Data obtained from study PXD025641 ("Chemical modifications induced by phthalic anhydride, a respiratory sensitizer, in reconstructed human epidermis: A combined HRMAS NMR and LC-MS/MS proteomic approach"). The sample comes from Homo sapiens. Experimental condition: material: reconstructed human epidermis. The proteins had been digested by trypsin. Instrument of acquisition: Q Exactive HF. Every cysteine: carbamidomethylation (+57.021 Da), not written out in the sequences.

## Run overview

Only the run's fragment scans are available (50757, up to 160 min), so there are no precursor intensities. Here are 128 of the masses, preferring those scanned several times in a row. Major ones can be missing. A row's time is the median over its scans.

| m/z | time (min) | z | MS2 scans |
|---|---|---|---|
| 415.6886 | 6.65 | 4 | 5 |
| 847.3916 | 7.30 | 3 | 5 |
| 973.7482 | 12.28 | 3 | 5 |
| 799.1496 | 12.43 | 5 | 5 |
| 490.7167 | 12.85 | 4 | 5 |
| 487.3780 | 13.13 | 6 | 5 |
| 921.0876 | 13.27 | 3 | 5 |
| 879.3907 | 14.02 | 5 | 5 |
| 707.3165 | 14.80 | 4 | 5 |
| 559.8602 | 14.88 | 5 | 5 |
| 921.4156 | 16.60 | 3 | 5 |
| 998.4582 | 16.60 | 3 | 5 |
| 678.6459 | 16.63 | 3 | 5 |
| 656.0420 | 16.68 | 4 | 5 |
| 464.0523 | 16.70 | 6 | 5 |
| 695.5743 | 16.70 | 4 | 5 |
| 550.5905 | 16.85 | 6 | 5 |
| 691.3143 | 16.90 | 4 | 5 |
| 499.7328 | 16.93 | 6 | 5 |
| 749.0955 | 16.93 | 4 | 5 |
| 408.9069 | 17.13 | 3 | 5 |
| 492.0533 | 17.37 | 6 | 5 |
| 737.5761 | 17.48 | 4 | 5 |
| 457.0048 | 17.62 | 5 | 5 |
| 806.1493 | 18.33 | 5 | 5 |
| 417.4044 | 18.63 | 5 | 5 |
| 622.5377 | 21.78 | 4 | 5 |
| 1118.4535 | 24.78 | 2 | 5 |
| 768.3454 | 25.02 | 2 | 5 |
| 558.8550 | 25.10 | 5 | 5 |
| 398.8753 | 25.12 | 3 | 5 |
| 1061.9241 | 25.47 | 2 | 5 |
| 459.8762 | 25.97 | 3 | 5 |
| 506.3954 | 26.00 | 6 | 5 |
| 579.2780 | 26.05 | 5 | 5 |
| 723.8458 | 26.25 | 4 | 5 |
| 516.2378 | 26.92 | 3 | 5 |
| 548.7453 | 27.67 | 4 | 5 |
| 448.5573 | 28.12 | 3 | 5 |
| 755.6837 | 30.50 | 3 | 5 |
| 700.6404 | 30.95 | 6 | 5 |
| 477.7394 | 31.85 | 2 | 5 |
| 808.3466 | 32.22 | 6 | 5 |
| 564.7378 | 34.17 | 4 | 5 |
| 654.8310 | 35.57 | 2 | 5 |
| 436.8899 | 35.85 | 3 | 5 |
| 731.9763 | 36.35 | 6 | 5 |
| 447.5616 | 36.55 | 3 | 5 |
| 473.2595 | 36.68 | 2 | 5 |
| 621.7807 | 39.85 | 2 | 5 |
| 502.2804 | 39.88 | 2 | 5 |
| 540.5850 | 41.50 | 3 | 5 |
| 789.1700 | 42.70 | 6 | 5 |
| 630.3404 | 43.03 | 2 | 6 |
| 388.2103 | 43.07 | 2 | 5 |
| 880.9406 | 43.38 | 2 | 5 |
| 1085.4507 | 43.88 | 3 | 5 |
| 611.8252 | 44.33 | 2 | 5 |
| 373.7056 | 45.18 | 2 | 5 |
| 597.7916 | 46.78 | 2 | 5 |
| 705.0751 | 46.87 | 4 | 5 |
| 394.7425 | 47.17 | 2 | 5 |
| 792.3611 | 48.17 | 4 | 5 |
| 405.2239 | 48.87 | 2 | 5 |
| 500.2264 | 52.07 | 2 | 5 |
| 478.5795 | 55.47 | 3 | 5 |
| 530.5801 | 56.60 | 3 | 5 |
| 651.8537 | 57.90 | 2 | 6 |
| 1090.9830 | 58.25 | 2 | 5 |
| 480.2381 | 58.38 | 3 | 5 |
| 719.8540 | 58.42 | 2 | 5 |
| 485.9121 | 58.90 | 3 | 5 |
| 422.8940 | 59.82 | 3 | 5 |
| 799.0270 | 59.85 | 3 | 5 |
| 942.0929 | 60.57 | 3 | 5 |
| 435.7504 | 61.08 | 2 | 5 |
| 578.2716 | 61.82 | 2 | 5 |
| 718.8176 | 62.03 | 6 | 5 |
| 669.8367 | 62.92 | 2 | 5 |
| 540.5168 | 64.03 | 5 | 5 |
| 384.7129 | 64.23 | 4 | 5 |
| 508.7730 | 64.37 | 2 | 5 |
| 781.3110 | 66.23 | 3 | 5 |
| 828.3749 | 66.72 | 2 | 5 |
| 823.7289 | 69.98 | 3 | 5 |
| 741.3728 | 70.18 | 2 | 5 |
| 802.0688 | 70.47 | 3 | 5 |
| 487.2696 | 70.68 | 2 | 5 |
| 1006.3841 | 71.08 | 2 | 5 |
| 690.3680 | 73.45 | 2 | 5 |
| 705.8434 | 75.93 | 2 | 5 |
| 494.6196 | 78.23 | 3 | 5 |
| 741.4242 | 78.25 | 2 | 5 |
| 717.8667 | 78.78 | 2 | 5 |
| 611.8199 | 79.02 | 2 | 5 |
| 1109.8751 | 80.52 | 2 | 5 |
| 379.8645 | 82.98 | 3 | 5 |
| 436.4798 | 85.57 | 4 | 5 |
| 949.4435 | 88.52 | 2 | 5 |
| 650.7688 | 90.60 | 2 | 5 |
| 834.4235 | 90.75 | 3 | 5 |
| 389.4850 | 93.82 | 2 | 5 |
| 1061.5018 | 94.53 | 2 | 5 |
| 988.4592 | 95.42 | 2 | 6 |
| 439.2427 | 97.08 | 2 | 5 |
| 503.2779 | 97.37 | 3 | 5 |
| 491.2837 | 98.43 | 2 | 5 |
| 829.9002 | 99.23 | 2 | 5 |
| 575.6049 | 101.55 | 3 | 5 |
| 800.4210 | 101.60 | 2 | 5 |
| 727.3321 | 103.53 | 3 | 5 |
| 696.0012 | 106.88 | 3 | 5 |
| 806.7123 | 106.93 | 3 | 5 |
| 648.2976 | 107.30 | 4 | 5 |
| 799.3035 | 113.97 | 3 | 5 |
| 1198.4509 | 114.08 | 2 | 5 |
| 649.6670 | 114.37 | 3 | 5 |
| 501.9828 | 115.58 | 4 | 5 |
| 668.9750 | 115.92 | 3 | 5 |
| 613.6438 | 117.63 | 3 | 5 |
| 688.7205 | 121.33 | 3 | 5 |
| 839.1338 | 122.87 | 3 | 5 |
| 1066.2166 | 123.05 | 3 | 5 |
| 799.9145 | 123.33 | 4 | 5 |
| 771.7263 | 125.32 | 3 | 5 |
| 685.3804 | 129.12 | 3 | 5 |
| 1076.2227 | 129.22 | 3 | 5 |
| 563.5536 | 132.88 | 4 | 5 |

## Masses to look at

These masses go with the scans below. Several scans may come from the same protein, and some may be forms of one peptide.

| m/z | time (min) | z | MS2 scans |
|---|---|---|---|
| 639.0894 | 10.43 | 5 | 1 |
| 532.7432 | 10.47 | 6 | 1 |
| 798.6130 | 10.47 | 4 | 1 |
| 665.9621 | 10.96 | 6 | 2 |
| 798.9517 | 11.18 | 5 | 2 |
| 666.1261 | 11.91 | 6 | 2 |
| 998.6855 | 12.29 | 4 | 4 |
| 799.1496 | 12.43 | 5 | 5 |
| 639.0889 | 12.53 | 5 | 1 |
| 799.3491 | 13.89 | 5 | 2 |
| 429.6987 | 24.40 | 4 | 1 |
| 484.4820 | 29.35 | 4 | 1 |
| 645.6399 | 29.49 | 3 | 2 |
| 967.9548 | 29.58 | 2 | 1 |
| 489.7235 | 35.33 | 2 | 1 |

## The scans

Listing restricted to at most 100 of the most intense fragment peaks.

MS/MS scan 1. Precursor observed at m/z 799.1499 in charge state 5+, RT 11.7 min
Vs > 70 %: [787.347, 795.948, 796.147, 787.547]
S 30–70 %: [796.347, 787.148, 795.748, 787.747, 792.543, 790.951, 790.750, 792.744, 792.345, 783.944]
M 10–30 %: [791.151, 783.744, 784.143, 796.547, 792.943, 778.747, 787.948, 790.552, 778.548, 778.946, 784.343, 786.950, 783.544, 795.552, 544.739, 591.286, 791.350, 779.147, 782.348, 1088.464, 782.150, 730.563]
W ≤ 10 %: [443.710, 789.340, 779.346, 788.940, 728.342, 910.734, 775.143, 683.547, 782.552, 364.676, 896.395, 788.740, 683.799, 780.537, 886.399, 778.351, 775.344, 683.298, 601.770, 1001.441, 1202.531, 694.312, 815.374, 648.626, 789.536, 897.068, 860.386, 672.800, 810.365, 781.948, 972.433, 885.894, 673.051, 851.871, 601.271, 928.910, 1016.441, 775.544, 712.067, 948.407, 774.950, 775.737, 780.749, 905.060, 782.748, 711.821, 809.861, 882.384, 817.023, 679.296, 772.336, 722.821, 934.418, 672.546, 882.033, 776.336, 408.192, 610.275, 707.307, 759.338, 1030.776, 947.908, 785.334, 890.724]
Marked peaks: {"y6": 591.286, "y7 +H": 728.342, "y7^2": 364.676, "y8 +S": 815.374, "y8^2": 408.192, "y9^2 +A": 443.710, "y10 +D": 1001.441, "y11 +S": 1088.464, "y11^2": 544.739, "y15^2": 759.338, "y16^2 +T": 809.861, "y17^2 +T": 860.386, "y18^2 +H": 928.910, "y19^2 +S": 972.433, "y19^3": 648.626, "y20^3 +H": 694.312, "y24^3": 817.023, "y27^3 +SGH": 910.734, "b19^3": 683.298, "y14-NH3^2": 707.307, "y17-NH3^2": 851.871, "precursor-NH3^5": 795.552, "precursor-NH3^5 iso1": 795.748, "precursor-NH3^5 iso2": 795.948, "precursor-NH3^5 iso3": 796.147, "y16^2 iso1": 810.365}
Possible peptides: {"QGSHHEQSVDRSGHSGSHHSHTTSQ[Deamidated]GRSDASHGQSGSR with an M+1 precursor": "90%"}
Protein: Filaggrin (FLG, P20930)

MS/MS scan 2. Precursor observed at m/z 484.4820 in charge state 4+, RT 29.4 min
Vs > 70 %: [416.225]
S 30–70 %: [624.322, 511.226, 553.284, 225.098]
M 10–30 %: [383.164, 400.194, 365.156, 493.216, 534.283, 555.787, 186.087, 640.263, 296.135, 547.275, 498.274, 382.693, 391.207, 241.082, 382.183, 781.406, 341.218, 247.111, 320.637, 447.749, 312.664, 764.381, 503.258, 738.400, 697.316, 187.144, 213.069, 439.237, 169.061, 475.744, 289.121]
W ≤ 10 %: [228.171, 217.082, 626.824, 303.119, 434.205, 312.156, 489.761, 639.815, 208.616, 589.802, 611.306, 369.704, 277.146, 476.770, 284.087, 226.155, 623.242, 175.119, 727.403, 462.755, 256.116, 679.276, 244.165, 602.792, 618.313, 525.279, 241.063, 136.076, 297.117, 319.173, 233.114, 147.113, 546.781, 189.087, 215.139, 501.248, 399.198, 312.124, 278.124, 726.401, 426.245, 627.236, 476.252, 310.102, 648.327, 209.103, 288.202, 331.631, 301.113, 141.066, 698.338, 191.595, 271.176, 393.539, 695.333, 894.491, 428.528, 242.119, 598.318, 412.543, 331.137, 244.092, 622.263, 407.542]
Marked peaks: {"y1 +R": 175.119, "y3 +GS": 319.173, "y4 +P": 416.225, "y4^2": 208.616, "y5 +H": 553.284, "y5^2": 277.146, "y6 +A": 624.322, "y6^2": 312.664, "y7 +R[Deamidated]": 781.406, "y7^2": 391.207, "y8 +I": 894.491, "y8^2": 447.749, "y9^2 +T": 498.274, "y10^2 +D": 555.787, "y12^2 +GQ": 648.327, "b2 +HS": 225.098, "b3 +A": 296.135, "b4 +S": 383.164, "b5 +Q": 511.226, "b5^2": 256.116, "b6 +E": 640.263, "b6^2": 320.637, "y4-NH3": 399.198, "y7-NH3": 764.381, "y7-NH3^2": 382.693, "y8-NH3^2": 439.237, "y9-NH3^2": 489.761, "y10-H2O^2": 546.781, "y11-NH3^2": 611.306, "y12-NH3^2": 639.815, "b3-H2O": 278.124, "b4-H2O": 365.156, "b5-H2O": 493.216, "b5-H2O^2": 247.111, "b6-H2O": 622.263, "b6-NH3": 623.242, "b6-NH3^2": 312.124, "b7-H2O": 679.276, "int. GQ": 186.087, "int. TI-CO": 187.144, "int. DT-CO": 189.087, "int. AH": 209.103, "int. TI": 215.139, "int. DT": 217.082, "int. QD": 244.092, "int. IR[Deamidated]": 271.176, "int. GQD": 301.113}
Possible peptides: {"HSASQEGQDTIR[Deamidated]AHPGSR": "90%"}
Protein: Filaggrin (FLG, P20930)

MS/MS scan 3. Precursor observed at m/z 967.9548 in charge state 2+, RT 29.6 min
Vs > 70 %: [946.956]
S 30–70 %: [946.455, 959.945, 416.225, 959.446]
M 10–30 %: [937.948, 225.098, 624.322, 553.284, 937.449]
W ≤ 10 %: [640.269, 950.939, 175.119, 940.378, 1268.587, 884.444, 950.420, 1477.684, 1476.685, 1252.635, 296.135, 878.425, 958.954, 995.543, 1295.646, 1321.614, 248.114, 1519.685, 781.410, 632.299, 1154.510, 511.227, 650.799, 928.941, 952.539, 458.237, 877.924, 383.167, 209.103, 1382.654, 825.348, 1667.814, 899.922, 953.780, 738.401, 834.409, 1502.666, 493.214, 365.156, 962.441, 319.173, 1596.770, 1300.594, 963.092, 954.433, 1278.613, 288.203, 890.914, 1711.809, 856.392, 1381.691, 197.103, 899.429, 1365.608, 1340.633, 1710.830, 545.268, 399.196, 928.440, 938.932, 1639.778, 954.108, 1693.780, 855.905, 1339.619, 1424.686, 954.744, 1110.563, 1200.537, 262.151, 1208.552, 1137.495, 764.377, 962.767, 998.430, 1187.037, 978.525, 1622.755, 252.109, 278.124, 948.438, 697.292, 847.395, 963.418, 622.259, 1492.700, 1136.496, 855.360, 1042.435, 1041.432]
Same neutral mass as scan 2, in a different charge state and at about the same time. Recurring here: scan 2's b5, b6, y1, y3, y4, y5, y6 and y7.
Marked peaks: {"y1 +R": 175.119, "y2 +S": 262.151, "y3 +G": 319.173, "y4 +P": 416.225, "y5 +H": 553.284, "y6 +A": 624.322, "y7 +R[Deamidated]": 781.410, "y9 +TI": 995.543, "y10 +D": 1110.563, "y12 +GQ": 1295.646, "y13 +E": 1424.686, "y15 +SQ": 1639.778, "y16 +A": 1710.830, "y16^2": 855.905, "y17^2 +S": 899.429, "b2 +HS": 225.098, "b3 +A": 296.135, "b4 +S": 383.167, "b5 +Q": 511.227, "b6 +E": 640.269, "b7 +G": 697.292, "b8 +Q": 825.348, "b9 +D": 940.378, "b10 +T": 1041.432, "b11 +I": 1154.510, "b14 +R[Deamidated]AH": 1519.685, "y4-NH3": 399.196, "y7-NH3": 764.377, "y12-NH3": 1278.613, "y15-NH3": 1622.755, "y16-NH3": 1693.780, "y16-NH3^2": 847.395, "y17-NH3^2": 890.914, "b3-H2O": 278.124, "b4-H2O": 365.156, "b5-H2O": 493.214, "b6-H2O": 622.259, "b11-H2O": 1136.496, "b13-NH3": 1365.608, "b14-NH3": 1502.666, "a2": 197.103, "precursor-H2O^2": 958.954, "precursor-NH3^2": 959.446, "precursor-NH3^2 iso1": 959.945, "b10 iso1": 1042.435, "b11-H2O iso1": 1137.495}
Possible peptides: {"HSASQEGQDTIR[Deamidated]AHPGSR": "90%"}
Protein: Filaggrin (FLG, P20930)

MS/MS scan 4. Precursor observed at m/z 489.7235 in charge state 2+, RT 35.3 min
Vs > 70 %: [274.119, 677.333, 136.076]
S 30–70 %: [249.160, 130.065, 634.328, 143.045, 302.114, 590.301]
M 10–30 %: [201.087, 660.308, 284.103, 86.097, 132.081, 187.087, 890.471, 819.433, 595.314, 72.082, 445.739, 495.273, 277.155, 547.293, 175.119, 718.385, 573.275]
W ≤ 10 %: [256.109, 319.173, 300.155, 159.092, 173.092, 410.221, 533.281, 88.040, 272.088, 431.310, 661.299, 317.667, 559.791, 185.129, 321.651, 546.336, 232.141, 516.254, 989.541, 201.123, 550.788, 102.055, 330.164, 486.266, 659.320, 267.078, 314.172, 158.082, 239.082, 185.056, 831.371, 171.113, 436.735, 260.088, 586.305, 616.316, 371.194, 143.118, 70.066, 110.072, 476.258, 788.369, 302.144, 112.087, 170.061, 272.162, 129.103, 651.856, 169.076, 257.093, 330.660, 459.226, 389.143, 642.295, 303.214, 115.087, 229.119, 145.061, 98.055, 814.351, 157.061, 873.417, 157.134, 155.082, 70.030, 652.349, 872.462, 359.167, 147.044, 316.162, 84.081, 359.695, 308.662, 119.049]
Marked peaks: {"y1 +R": 175.119, "y2 +G": 232.141, "y3 +S": 319.173, "y4 +R[Deamidated]": 476.258, "y5 +G": 533.281, "y6 +G": 590.301, "y7 +S": 677.333, "b2 +DW": 302.114, "b3 +S": 389.143, "y3-NH3": 302.144, "y5-NH3": 516.254, "y6-NH3": 573.275, "y7-H2O": 659.320, "y7-NH3": 660.308, "y7-H2O^2": 330.164, "y7-NH3^2": 330.660, "b2-H2O": 284.103, "a1": 88.040, "a2": 274.119, "int. SGGR[Deamidated]": 359.167, "imm. R-NH3": 112.087, "imm. W": 159.092}
Possible peptides: {"DWSGGR[Deamidated]SGR": "90%"}
Protein: Filaggrin (FLG, P20930)

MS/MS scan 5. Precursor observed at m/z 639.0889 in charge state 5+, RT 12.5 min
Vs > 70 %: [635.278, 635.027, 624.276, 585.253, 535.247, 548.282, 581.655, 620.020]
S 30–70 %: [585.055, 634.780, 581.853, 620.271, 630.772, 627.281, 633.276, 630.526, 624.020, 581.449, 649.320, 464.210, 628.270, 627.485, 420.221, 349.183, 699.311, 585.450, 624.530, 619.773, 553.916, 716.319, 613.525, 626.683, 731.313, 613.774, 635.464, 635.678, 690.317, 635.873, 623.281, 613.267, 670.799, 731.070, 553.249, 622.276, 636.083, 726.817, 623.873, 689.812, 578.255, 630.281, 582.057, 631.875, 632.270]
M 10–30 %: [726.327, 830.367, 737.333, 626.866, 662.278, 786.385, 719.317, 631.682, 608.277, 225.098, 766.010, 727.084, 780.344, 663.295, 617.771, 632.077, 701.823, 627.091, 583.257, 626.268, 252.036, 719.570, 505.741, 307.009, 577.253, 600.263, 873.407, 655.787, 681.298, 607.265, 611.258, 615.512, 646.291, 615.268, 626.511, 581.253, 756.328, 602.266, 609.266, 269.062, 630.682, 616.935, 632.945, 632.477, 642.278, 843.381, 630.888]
Marked peaks: {"y5": 548.282, "y6 +T": 649.320, "y7 +H": 786.385, "y8 +S": 873.407, "y9^2 +H": 505.741, "y12^2 +GSH": 646.291, "y13^2 +S": 689.812, "y16^2 +SGH": 830.367, "y16^3": 553.916, "b7": 681.298, "y11-NH3^2": 609.266, "b7-H2O": 663.295, "b12-H2O^2": 622.276, "precursor-NH3^5": 635.678, "precursor-NH3^5 iso1": 635.873, "y13^2 iso1": 690.317}
Possible peptides: {"GGRQ[Deamidated]GSHHEQSVDRSGHSGSHHSHTTSQGR": "60%", "GGRQGSHHEQ[Deamidated]SVDRSGHSGSHHSHTTSQGR": "15%", "GGRQGSHHEQSVDRSGHSGSHHSHTTSQGR with an M+1 precursor": "15%"}
Protein: Filaggrin (FLG, P20930)

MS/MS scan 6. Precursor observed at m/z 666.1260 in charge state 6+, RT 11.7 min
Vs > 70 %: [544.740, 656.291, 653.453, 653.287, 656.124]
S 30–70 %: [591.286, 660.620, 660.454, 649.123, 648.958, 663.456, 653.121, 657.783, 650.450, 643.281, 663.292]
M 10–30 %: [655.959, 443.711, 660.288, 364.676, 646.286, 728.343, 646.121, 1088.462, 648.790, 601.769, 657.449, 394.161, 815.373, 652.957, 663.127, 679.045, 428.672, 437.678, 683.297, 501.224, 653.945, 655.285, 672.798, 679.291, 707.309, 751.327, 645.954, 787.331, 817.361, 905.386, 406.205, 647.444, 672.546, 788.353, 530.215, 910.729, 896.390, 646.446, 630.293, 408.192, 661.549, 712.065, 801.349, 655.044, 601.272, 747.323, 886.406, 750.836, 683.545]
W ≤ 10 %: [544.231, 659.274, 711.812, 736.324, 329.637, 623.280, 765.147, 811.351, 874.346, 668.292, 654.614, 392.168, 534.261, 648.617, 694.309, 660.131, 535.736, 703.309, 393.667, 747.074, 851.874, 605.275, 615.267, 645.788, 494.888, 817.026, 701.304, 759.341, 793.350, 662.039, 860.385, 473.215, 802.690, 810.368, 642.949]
Marked peaks: {"y4": 406.205, "y5 +Q": 534.261, "y6 +G": 591.286, "y7 +H": 728.343, "y7^2": 364.676, "y8 +S": 815.373, "y8^2": 408.192, "y9 +A": 886.406, "y9^2": 443.711, "y10^2 +D": 501.224, "y11 +S": 1088.462, "y11^2": 544.740, "y15^2": 759.341, "y17^2 +TT": 860.385, "y19^3 +SH": 648.617, "y20^3 +H": 694.309, "y24^3": 817.026, "y27^3 +SGH": 910.729, "b13^2": 703.309, "b19^3": 683.297, "y11-H2O^2": 535.736, "y14-NH3^2": 707.309, "y15-NH3^2": 750.836, "y16-NH3^2": 801.349, "y17-NH3^2": 851.874, "b4-H2O": 392.168, "b5-NH3": 530.215, "b6-H2O^2": 329.637, "b7-H2O^2": 393.667, "b7-NH3^2": 394.161, "b8-NH3": 874.346, "b8-NH3^2": 437.678, "b10-H2O^2": 544.231, "precursor-NH3^6": 663.127, "precursor-NH3^6 iso1": 663.292, "precursor-NH3^6 iso2": 663.456, "y24^3 iso1": 817.361}
Possible peptides: {"QGSHHEQSVDRSGHSGSHHSHTTSQ[Deamidated]GRSDASHGQSGSR with an M+1 precursor": "85%", "none of these": "15%"}
Protein: Filaggrin (FLG, P20930)

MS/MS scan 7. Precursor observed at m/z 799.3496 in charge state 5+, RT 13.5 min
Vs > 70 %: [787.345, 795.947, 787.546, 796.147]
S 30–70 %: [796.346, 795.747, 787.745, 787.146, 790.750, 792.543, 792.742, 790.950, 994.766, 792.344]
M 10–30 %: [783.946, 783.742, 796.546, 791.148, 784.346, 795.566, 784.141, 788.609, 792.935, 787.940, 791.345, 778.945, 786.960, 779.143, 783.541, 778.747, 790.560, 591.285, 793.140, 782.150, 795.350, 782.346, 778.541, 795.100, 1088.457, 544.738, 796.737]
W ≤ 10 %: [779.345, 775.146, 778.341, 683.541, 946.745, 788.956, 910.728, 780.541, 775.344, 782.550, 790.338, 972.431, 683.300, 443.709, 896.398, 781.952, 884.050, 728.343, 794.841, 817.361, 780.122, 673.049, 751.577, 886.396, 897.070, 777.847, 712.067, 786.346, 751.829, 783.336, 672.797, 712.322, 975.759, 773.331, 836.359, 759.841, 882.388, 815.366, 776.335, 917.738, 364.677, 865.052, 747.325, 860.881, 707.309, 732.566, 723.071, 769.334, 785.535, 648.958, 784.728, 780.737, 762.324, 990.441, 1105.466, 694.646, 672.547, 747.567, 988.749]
Marked peaks: {"y6": 591.285, "y7 +H": 728.343, "y7^2": 364.677, "y8 +S": 815.366, "y9^2 +A": 443.709, "y11 +SD": 1088.457, "y11^2": 544.738, "y19^2": 972.431, "y27^3": 910.728, "b9": 990.441, "b10 +D": 1105.466, "b19^3": 683.300, "y14-NH3^2": 707.309, "precursor-H2O^5": 795.350}
Possible peptides: {"QGSHHEQSVDRSGHSGSHHSHTTSQ[Deamidated]GRSDASHGQSGSR with an M+2 precursor": "30%", "QGSHHEQSVDRSGHSGSHHSHTTSQGRSDASHGQSGSR with an M+3 precursor": "15%", "Q[Deamidated]GSHHEQSVDRSGHSGSHHSHTTSQGRSDASHGQSGSR with an M+2 precursor": "10%", "none of these": "45%"}
Protein: Filaggrin (FLG, P20930), if the peptide is right

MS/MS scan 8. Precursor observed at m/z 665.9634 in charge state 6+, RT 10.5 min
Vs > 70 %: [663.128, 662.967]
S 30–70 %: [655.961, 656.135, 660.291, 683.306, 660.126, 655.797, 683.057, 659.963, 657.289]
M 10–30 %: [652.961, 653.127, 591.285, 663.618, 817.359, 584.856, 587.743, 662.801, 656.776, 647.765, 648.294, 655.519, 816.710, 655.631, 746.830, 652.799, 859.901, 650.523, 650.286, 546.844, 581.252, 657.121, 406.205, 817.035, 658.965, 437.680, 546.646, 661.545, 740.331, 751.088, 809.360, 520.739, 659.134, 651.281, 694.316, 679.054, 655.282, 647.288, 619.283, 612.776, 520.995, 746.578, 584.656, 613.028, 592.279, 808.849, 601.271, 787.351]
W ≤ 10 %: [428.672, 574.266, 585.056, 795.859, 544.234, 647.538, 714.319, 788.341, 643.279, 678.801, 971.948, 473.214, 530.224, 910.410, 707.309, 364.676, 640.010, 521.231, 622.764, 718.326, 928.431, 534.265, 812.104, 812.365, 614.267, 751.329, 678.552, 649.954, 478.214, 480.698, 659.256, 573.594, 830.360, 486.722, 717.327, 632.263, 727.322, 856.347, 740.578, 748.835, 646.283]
Marked peaks: {"y4": 406.205, "y5 +Q": 534.265, "y6 +G": 591.285, "y7^2 +H": 364.676, "y16^2": 809.360, "y17^2 +T": 859.901, "y17^3": 573.594, "y18^2 +H": 928.431, "y18^3": 619.283, "y19^2 +S": 971.948, "y19^3": 648.294, "y24^3": 816.710, "y27^3 +SGH": 910.410, "b19^3": 683.306, "y6-NH3": 574.266, "y12-NH3^2": 614.267, "b6-NH3": 659.256, "b8-NH3^2": 437.680, "b9-H2O^2": 486.722, "b10-H2O^2": 544.234, "b11-NH3^2": 622.764, "b13-H2O^2": 694.316, "precursor-H2O^6": 662.801, "precursor-NH3^6": 662.967, "precursor-NH3^6 iso1": 663.128}
Possible peptides: {"QGSHHEQSVDRSGHSGSHHSHTTSQGRSDASHGQSGSR with an M+1 precursor": "70%", "Q[Deamidated]GSHHEQSVDRSGHSGSHHSHTTSQGRSDASHGQSGSR": "10%", "none of these": "20%"}
Protein: Filaggrin (FLG, P20930)

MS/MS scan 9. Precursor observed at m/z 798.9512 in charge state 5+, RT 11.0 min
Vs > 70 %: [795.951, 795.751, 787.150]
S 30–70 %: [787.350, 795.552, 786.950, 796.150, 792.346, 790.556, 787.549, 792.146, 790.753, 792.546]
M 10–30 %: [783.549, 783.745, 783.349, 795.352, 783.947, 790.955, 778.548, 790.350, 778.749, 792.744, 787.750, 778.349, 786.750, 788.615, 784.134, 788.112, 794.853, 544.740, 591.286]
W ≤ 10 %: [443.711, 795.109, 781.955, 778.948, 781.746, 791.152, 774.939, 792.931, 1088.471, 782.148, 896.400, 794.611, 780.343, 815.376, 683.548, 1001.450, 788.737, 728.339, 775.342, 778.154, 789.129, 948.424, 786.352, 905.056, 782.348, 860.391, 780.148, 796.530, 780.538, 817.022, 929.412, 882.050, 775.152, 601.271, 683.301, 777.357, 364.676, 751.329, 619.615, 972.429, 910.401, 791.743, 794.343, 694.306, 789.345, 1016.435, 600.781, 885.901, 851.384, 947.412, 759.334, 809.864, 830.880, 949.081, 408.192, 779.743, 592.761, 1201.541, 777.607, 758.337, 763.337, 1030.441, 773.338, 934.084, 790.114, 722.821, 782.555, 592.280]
Marked peaks: {"y6": 591.286, "y7 +H": 728.339, "y7^2": 364.676, "y8 +S": 815.376, "y8^2": 408.192, "y9^2 +A": 443.711, "y10 +D": 1001.450, "y11 +S": 1088.471, "y11^2": 544.740, "y15^2": 759.334, "y16^2 +T": 809.864, "y17^2 +T": 860.391, "y18^3 +H": 619.615, "y19^2 +S": 972.429, "y20^3 +H": 694.306, "y24^3": 817.022, "y37^5": 773.338, "b19^3": 683.301, "y17-H2O^2": 851.384, "b14-NH3^2": 763.337, "b18-NH3^2": 947.412, "precursor-H2O^5": 795.352, "precursor-NH3^5": 795.552, "precursor-NH3^5 iso1": 795.751, "precursor-NH3^5 iso2": 795.951, "precursor-NH3^5 iso3": 796.150}
Possible peptides: {"QGSHHEQSVDRSGHSGSHHSHTTSQGR[Deamidated]SDASHGQSGSR": "80%", "QGSHHEQSVDRSGHSGSHHSHTTSQ[Deamidated]GRSDASHGQSGSR": "5%"}
Protein: Filaggrin (FLG, P20930)

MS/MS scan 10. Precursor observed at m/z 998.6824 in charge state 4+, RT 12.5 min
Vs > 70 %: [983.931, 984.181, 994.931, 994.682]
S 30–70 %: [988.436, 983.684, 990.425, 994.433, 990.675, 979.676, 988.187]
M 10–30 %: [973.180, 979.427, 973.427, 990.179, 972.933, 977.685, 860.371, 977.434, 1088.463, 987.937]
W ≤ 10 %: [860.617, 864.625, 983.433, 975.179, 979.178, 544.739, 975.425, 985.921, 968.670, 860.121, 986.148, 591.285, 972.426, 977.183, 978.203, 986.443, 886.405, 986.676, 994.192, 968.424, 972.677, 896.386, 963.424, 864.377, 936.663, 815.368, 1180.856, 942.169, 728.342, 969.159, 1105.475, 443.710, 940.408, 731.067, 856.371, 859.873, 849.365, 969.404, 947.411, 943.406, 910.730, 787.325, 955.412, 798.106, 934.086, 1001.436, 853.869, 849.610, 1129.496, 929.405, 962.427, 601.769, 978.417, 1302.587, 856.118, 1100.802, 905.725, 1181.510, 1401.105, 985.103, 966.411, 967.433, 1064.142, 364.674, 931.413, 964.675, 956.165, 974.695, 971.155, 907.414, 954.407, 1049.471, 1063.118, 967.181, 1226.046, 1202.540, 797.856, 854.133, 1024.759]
Marked peaks: {"y6": 591.285, "y7 +H": 728.342, "y7^2": 364.674, "y8 +S": 815.368, "y9 +A": 886.405, "y9^2": 443.710, "y10 +D": 1001.436, "y11 +S": 1088.463, "y11^2": 544.739, "y17^2": 860.371, "y19^2 +SH": 972.426, "y23^2": 1181.510, "y27^3": 910.730, "y31^3": 1063.118, "b9": 990.425, "b10 +D": 1105.475, "b27^3": 968.424, "y10-H2O": 983.433, "y19-H2O^2": 963.424, "b7-NH3": 787.325, "b9-NH3": 973.427, "b18-NH3^2": 947.411, "precursor-NH3^4": 994.192, "y19^2 iso1": 972.933}
Possible peptides: {"QGSHHEQSVDRSGHSGSHHSHTTSQ[Deamidated]GRSDASHGQSGSR with an M+1 precursor": "75%", "QGSHHEQSVDRSGHSGSHHSHTTSQGRSDASHGQSGSR with an M+2 precursor": "10%", "none of these": "15%"}
Protein: Filaggrin (FLG, P20930)

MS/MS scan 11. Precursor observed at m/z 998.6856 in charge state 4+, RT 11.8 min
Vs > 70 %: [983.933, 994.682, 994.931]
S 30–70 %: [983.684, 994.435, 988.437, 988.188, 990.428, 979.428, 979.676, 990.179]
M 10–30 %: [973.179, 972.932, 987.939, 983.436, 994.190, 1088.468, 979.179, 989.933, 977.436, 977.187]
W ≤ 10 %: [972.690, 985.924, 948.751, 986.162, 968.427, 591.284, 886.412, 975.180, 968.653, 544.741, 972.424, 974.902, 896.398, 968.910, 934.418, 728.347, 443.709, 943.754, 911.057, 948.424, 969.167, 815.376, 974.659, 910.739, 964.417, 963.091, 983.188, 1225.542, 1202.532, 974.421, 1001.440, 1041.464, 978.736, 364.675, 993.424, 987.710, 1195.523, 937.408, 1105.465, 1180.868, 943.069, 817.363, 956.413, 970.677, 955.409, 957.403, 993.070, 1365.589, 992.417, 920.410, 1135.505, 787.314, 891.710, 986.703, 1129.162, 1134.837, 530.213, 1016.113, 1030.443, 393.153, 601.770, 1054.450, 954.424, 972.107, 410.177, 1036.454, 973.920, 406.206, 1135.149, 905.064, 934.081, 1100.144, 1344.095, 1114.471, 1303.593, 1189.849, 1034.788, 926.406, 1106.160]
Marked peaks: {"y4": 406.206, "y6 +GQ": 591.284, "y7 +H": 728.347, "y7^2": 364.675, "y8 +S": 815.376, "y9 +A": 886.412, "y9^2": 443.709, "y10 +D": 1001.440, "y11 +S": 1088.468, "y11^2": 544.741, "y19^2": 972.424, "y27^2": 1365.589, "b4": 410.177, "b10": 1105.465, "b27^3": 968.427, "y10-H2O": 983.436, "y18-NH3^2": 920.410, "b4-NH3": 393.153, "b5-NH3": 530.213, "b7-NH3": 787.314, "precursor-NH3^4": 994.190, "y19^2 iso1": 972.932, "precursor-NH3^4 iso1": 994.435, "precursor-NH3^4 iso2": 994.682, "precursor-NH3^4 iso3": 994.931}
Possible peptides: {"QGSHHEQSVDRSGHSGSHHSHTTSQ[Deamidated]GRSDASHGQSGSR with an M+1 precursor": "65%", "QGSHHEQSVDRSGHSGSHHSHTTSQGRSDASHGQSGSR with an M+2 precursor": "15%", "none of these": "20%"}
Protein: Filaggrin (FLG, P20930)

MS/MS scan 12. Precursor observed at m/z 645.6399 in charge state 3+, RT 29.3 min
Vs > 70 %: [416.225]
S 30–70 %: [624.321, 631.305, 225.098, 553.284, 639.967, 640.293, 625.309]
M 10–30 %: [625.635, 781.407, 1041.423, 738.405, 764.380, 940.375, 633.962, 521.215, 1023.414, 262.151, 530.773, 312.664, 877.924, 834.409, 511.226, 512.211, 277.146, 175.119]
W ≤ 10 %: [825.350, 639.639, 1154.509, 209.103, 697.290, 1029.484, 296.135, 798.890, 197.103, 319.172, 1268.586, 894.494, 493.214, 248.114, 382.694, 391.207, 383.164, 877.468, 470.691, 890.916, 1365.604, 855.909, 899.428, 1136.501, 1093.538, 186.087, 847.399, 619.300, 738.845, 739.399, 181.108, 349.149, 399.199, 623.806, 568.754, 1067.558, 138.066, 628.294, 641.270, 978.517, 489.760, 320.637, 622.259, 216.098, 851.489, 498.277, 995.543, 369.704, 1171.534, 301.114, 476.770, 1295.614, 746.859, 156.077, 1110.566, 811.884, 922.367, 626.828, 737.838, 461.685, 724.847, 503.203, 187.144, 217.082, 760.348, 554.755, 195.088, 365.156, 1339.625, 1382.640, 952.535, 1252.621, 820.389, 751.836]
The same neutral mass as scan 2, at another charge and at about the same time. The peaks in common include that scan's y5, y5^2, y6, y6^2, y7, y7^2, y8 and y9^2.
Marked peaks: {"y1 +R": 175.119, "y2 +S": 262.151, "y3 +G": 319.172, "y4 +P": 416.225, "y5 +H": 553.284, "y5^2": 277.146, "y6 +A": 624.321, "y6^2": 312.664, "y7 +R[Deamidated]": 781.407, "y7^2": 391.207, "y8 +I": 894.494, "y9 +T": 995.543, "y9^2": 498.277, "y10 +D": 1110.566, "y15^2": 820.389, "y16^2 +A": 855.909, "y17^2 +S": 899.428, "b2 +HS": 225.098, "b3 +A": 296.135, "b4 +S": 383.164, "b5 +Q": 511.226, "b6^2 +E": 320.637, "b7 +G": 697.290, "b7^2": 349.149, "b8 +Q": 825.350, "b9 +D": 940.375, "b9^2": 470.691, "b10 +T": 1041.423, "b10^2": 521.215, "b11 +I": 1154.509, "b13 +R[Deamidated]A": 1382.640, "b14^2 +H": 760.348, "y4-NH3": 399.199, "y7-NH3": 764.380, "y7-NH3^2": 382.694, "y8-NH3": 877.468, "y9-NH3": 978.517, "y9-NH3^2": 489.760, "y10-NH3": 1093.538, "y15-NH3^2": 811.884, "y16-NH3^2": 847.399, "y17-NH3^2": 890.916, "b4-H2O": 365.156, "b5-H2O": 493.214, "b6-H2O": 622.259, "b9-H2O": 922.367, "b9-H2O^2": 461.685, "b10-H2O": 1023.414, "b10-H2O^2": 512.211, "b11-H2O": 1136.501, "b11-H2O^2": 568.754, "b13-NH3": 1365.604, "b14-NH3^2": 751.836, "a2": 197.103, "precursor-H2O^3": 639.639, "precursor-NH3^3": 639.967, "int. AH-CO": 181.108, "int. GQ": 186.087, "int. AH": 209.103, "int. SQ": 216.098, "int. DT": 217.082, "int. GQD": 301.114}
Possible peptides: {"HSASQEGQDTIR[Deamidated]AHPGSR": "90%"}
Protein: Filaggrin (FLG, P20930)

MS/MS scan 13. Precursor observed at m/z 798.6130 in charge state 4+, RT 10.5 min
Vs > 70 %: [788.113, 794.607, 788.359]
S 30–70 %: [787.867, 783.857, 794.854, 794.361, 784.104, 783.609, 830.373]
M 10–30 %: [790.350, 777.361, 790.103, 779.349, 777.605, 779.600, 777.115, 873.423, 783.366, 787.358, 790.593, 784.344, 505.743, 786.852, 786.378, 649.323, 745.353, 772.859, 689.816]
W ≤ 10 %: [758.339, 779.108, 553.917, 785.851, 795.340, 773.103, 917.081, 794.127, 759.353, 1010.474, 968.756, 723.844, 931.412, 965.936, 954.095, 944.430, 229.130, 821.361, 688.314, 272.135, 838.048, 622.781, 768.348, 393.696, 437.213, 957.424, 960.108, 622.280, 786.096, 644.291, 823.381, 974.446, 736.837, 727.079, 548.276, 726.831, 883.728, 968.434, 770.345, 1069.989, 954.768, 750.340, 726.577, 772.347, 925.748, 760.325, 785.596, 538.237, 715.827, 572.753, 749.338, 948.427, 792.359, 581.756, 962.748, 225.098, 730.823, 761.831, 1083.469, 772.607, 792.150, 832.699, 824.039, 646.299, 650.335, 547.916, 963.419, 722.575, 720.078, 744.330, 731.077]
Marked peaks: {"y5": 548.276, "y6 +T": 649.323, "y7 +H": 786.378, "y7^2": 393.696, "y8 +S": 873.423, "y8^2": 437.213, "y9 +H": 1010.474, "y9^2": 505.743, "y12^2 +GSH": 646.299, "y13^2 +S": 689.816, "y14^2 +H": 758.339, "y15^2 +G": 786.852, "y16^2 +S": 830.373, "y16^3": 553.917, "y18^2 +DR": 965.936, "y18^3": 644.291, "y26^3": 931.412, "b3 +GGR[Deamidated]": 272.135, "b10^2": 538.237, "b11^2 +S": 581.756, "y14-H2O^2": 749.338, "y16-H2O^2": 821.361, "y18-NH3^2": 957.424, "b11-H2O^2": 572.753, "b12-H2O^2": 622.280, "b12-NH3^2": 622.781, "precursor-NH3^4": 794.361, "y15^2 iso1": 787.358, "precursor-NH3^4 iso1": 794.607, "precursor-NH3^4 iso2": 794.854}
Possible peptides: {"GGR[Deamidated]QGSHHEQSVDRSGHSGSHHSHTTSQGR": "70%", "GGRQGSHHEQSVDRSGHSGSHHSHTTSQGR with an M+1 precursor": "10%", "none of these": "20%"}
Protein: Filaggrin (FLG, P20930)

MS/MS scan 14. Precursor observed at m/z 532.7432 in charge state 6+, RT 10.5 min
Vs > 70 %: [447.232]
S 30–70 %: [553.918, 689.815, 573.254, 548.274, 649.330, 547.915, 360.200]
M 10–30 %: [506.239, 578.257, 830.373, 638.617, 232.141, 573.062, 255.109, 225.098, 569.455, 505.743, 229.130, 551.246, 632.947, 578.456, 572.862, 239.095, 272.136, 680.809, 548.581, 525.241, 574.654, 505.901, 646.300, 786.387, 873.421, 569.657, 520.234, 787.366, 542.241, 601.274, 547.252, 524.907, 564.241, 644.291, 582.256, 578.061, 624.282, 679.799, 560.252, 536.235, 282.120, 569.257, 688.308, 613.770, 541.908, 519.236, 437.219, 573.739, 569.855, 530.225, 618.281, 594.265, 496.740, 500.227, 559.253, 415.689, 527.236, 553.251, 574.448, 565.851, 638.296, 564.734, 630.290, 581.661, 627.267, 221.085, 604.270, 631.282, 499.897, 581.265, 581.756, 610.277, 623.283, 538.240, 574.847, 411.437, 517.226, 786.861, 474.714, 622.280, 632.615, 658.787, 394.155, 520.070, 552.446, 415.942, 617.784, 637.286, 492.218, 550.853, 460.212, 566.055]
Marked peaks: {"y2 +GR": 232.141, "y3 +Q": 360.200, "y4 +S": 447.232, "y6 +TT": 649.330, "y7 +H": 786.387, "y8 +S": 873.421, "y9^2 +H": 505.743, "y11^2 +SH": 617.784, "y12^2 +G": 646.300, "y13^2 +S": 689.815, "y13^3": 460.212, "y14^3 +H": 505.901, "y15^2 +G": 786.861, "y15^3": 524.907, "y16^2 +S": 830.373, "y16^3": 553.918, "y18^3 +DR": 644.291, "b3 +GGR[Deamidated]": 272.136, "b10^2": 538.240, "b11^2 +S": 581.756, "b12^2 +V": 631.282, "y9-H2O^2": 496.740, "y13-H2O^2": 680.809, "b3-NH3": 255.109, "b12-H2O^2": 622.280, "b13-H2O^2": 679.799, "int. GSH": 282.120, "y14^3 iso1": 506.239, "y15^3 iso1": 525.241, "b11^2 iso1": 582.256, "y11^2 iso1": 618.281, "y15^2 iso1": 787.366}
Possible peptides: {"GGR[Deamidated]QGSHHEQSVDRSGHSGSHHSHTTSQGR": "75%", "none of these": "25%"}
Protein: Filaggrin (FLG, P20930), if the peptide is right

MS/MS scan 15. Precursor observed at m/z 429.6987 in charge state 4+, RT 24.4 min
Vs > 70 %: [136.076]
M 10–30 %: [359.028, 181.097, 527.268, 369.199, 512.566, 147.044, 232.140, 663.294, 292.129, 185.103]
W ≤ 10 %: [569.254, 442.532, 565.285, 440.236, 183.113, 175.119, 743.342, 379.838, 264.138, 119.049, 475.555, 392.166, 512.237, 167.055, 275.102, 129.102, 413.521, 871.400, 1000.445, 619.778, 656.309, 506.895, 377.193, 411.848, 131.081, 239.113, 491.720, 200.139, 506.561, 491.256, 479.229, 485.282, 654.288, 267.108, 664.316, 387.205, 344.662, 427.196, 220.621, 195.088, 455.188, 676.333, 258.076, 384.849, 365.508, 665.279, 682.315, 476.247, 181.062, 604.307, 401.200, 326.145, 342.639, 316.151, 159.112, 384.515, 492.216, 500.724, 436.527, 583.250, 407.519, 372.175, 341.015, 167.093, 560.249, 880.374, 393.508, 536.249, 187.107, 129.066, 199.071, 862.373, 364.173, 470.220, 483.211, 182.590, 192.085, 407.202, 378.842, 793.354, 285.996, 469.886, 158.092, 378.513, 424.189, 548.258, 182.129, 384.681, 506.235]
Marked peaks: {"y1 +R": 175.119, "y2 +G": 232.140, "y3 +H": 369.199, "y3^2": 185.103, "y4 +A": 440.236, "y4^2": 220.621, "y5 +S": 527.268, "y5^2": 264.138, "y6 +E": 656.309, "y7 +S": 743.342, "y7^2": 372.175, "y8 +Q": 871.400, "y9 +E": 1000.445, "y9^2": 500.724, "y10^2 +H": 569.254, "y10^3": 379.838, "y11^2 +T": 619.778, "y11^3": 413.521, "y12^2 +S": 663.294, "y12^3": 442.532, "y13^3 +V": 475.555, "b2 +YQ": 292.129, "y1-NH3": 158.092, "y8-H2O^2": 427.196, "y9-H2O^2": 491.720, "y9-NH3^2": 492.216, "y10-H2O^2": 560.249, "y12-H2O^2": 654.288, "b2-NH3": 275.102, "int. VS-CO": 159.112, "int. HG-CO": 167.093, "int. VS": 187.107, "int. HG": 195.088, "int. TH": 239.113, "int. HE": 267.108, "int. STH": 326.145, "int. STHE": 455.188, "imm. Y": 136.076}
Possible peptides: {"YQVSTHEQSESAHGR": "99%"}
Protein: Filaggrin (FLG, P20930)

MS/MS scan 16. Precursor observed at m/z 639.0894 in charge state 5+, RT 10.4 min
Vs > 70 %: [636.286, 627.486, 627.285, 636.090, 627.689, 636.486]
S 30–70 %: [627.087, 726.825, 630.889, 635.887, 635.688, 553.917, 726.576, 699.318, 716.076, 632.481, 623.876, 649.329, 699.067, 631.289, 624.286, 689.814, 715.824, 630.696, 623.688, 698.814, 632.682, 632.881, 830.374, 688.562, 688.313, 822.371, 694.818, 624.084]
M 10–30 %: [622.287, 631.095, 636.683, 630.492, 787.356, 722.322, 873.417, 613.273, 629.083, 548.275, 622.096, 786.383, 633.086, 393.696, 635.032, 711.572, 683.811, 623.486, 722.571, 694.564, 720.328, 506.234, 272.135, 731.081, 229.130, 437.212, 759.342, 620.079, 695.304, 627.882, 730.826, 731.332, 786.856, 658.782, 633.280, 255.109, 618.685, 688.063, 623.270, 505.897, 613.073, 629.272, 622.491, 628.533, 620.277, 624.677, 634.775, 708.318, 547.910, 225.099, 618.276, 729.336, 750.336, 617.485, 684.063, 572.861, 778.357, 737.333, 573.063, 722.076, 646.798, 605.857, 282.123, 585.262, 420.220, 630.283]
Marked peaks: {"y5": 548.275, "y6 +T": 649.329, "y7 +H": 786.383, "y7^2": 393.696, "y8 +S": 873.417, "y8^2": 437.212, "y13^2": 689.814, "y14^3 +H": 505.897, "y15^2 +G": 786.856, "y16^2 +S": 830.374, "y16^3": 553.917, "y29^5": 627.689, "b3 +GGR[Deamidated]": 272.135, "b12^2": 631.289, "b3-NH3": 255.109, "b12-H2O^2": 622.287, "precursor-NH3^5": 635.688, "y14^3 iso1": 506.234, "precursor-NH3^5 iso1": 635.887, "precursor-NH3^5 iso2": 636.090, "precursor-NH3^5 iso3": 636.286, "y15^2 iso1": 787.356}
Possible peptides: {"GGR[Deamidated]QGSHHEQSVDRSGHSGSHHSHTTSQGR": "35%", "none of these": "65%"}
Protein: Filaggrin (FLG, P20930), if the peptide is right

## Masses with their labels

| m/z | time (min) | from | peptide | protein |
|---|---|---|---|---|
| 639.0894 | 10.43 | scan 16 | GGR[Deamidated]QGSHHEQSVDRSGHSGSHHSHTTSQGR (only a guess) | FLG, if the peptide is right |
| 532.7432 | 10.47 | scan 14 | GGR[Deamidated]QGSHHEQSVDRSGHSGSHHSHTTSQGR (uncertain) | FLG, if the peptide is right |
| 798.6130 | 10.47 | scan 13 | GGR[Deamidated]QGSHHEQSVDRSGHSGSHHSHTTSQGR (uncertain) | FLG |
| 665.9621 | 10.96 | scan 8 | QGSHHEQSVDRSGHSGSHHSHTTSQGRSDASHGQSGSR with an M+1 precursor (uncertain) | FLG |
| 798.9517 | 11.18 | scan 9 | QGSHHEQSVDRSGHSGSHHSHTTSQGR[Deamidated]SDASHGQSGSR (site uncertain) | FLG |
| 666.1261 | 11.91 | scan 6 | QGSHHEQSVDRSGHSGSHHSHTTSQ[Deamidated]GRSDASHGQSGSR with an M+1 precursor | FLG |
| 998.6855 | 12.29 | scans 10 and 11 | QGSHHEQSVDRSGHSGSHHSHTTSQ[Deamidated]GRSDASHGQSGSR with an M+1 precursor (uncertain) | FLG |
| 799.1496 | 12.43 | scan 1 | QGSHHEQSVDRSGHSGSHHSHTTSQ[Deamidated]GRSDASHGQSGSR with an M+1 precursor | FLG |
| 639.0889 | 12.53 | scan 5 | GGRQ[Deamidated]GSHHEQSVDRSGHSGSHHSHTTSQGR (uncertain) | FLG |
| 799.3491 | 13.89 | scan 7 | QGSHHEQSVDRSGHSGSHHSHTTSQ[Deamidated]GRSDASHGQSGSR with an M+2 precursor (only a guess) | FLG, if the peptide is right |
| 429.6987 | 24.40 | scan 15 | YQVSTHEQSESAHGR | FLG |
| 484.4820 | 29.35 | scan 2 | HSASQEGQDTIR[Deamidated]AHPGSR | FLG |
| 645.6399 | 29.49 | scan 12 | HSASQEGQDTIR[Deamidated]AHPGSR | FLG |
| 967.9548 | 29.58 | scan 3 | HSASQEGQDTIR[Deamidated]AHPGSR | FLG |
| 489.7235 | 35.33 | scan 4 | DWSGGR[Deamidated]SGR | FLG |

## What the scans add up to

- Scans 1, 2, 3, 4, 5, 6, 8, 9, 10, 11, 12, 13 and 15: 5 peptides of Filaggrin (FLG, P20930). These scans cover residues 1105-1113, 1119-1133, 1155-1172 and 1174-1214 of its 4061 residues. Scans 7, 14 and 16 may belong here too.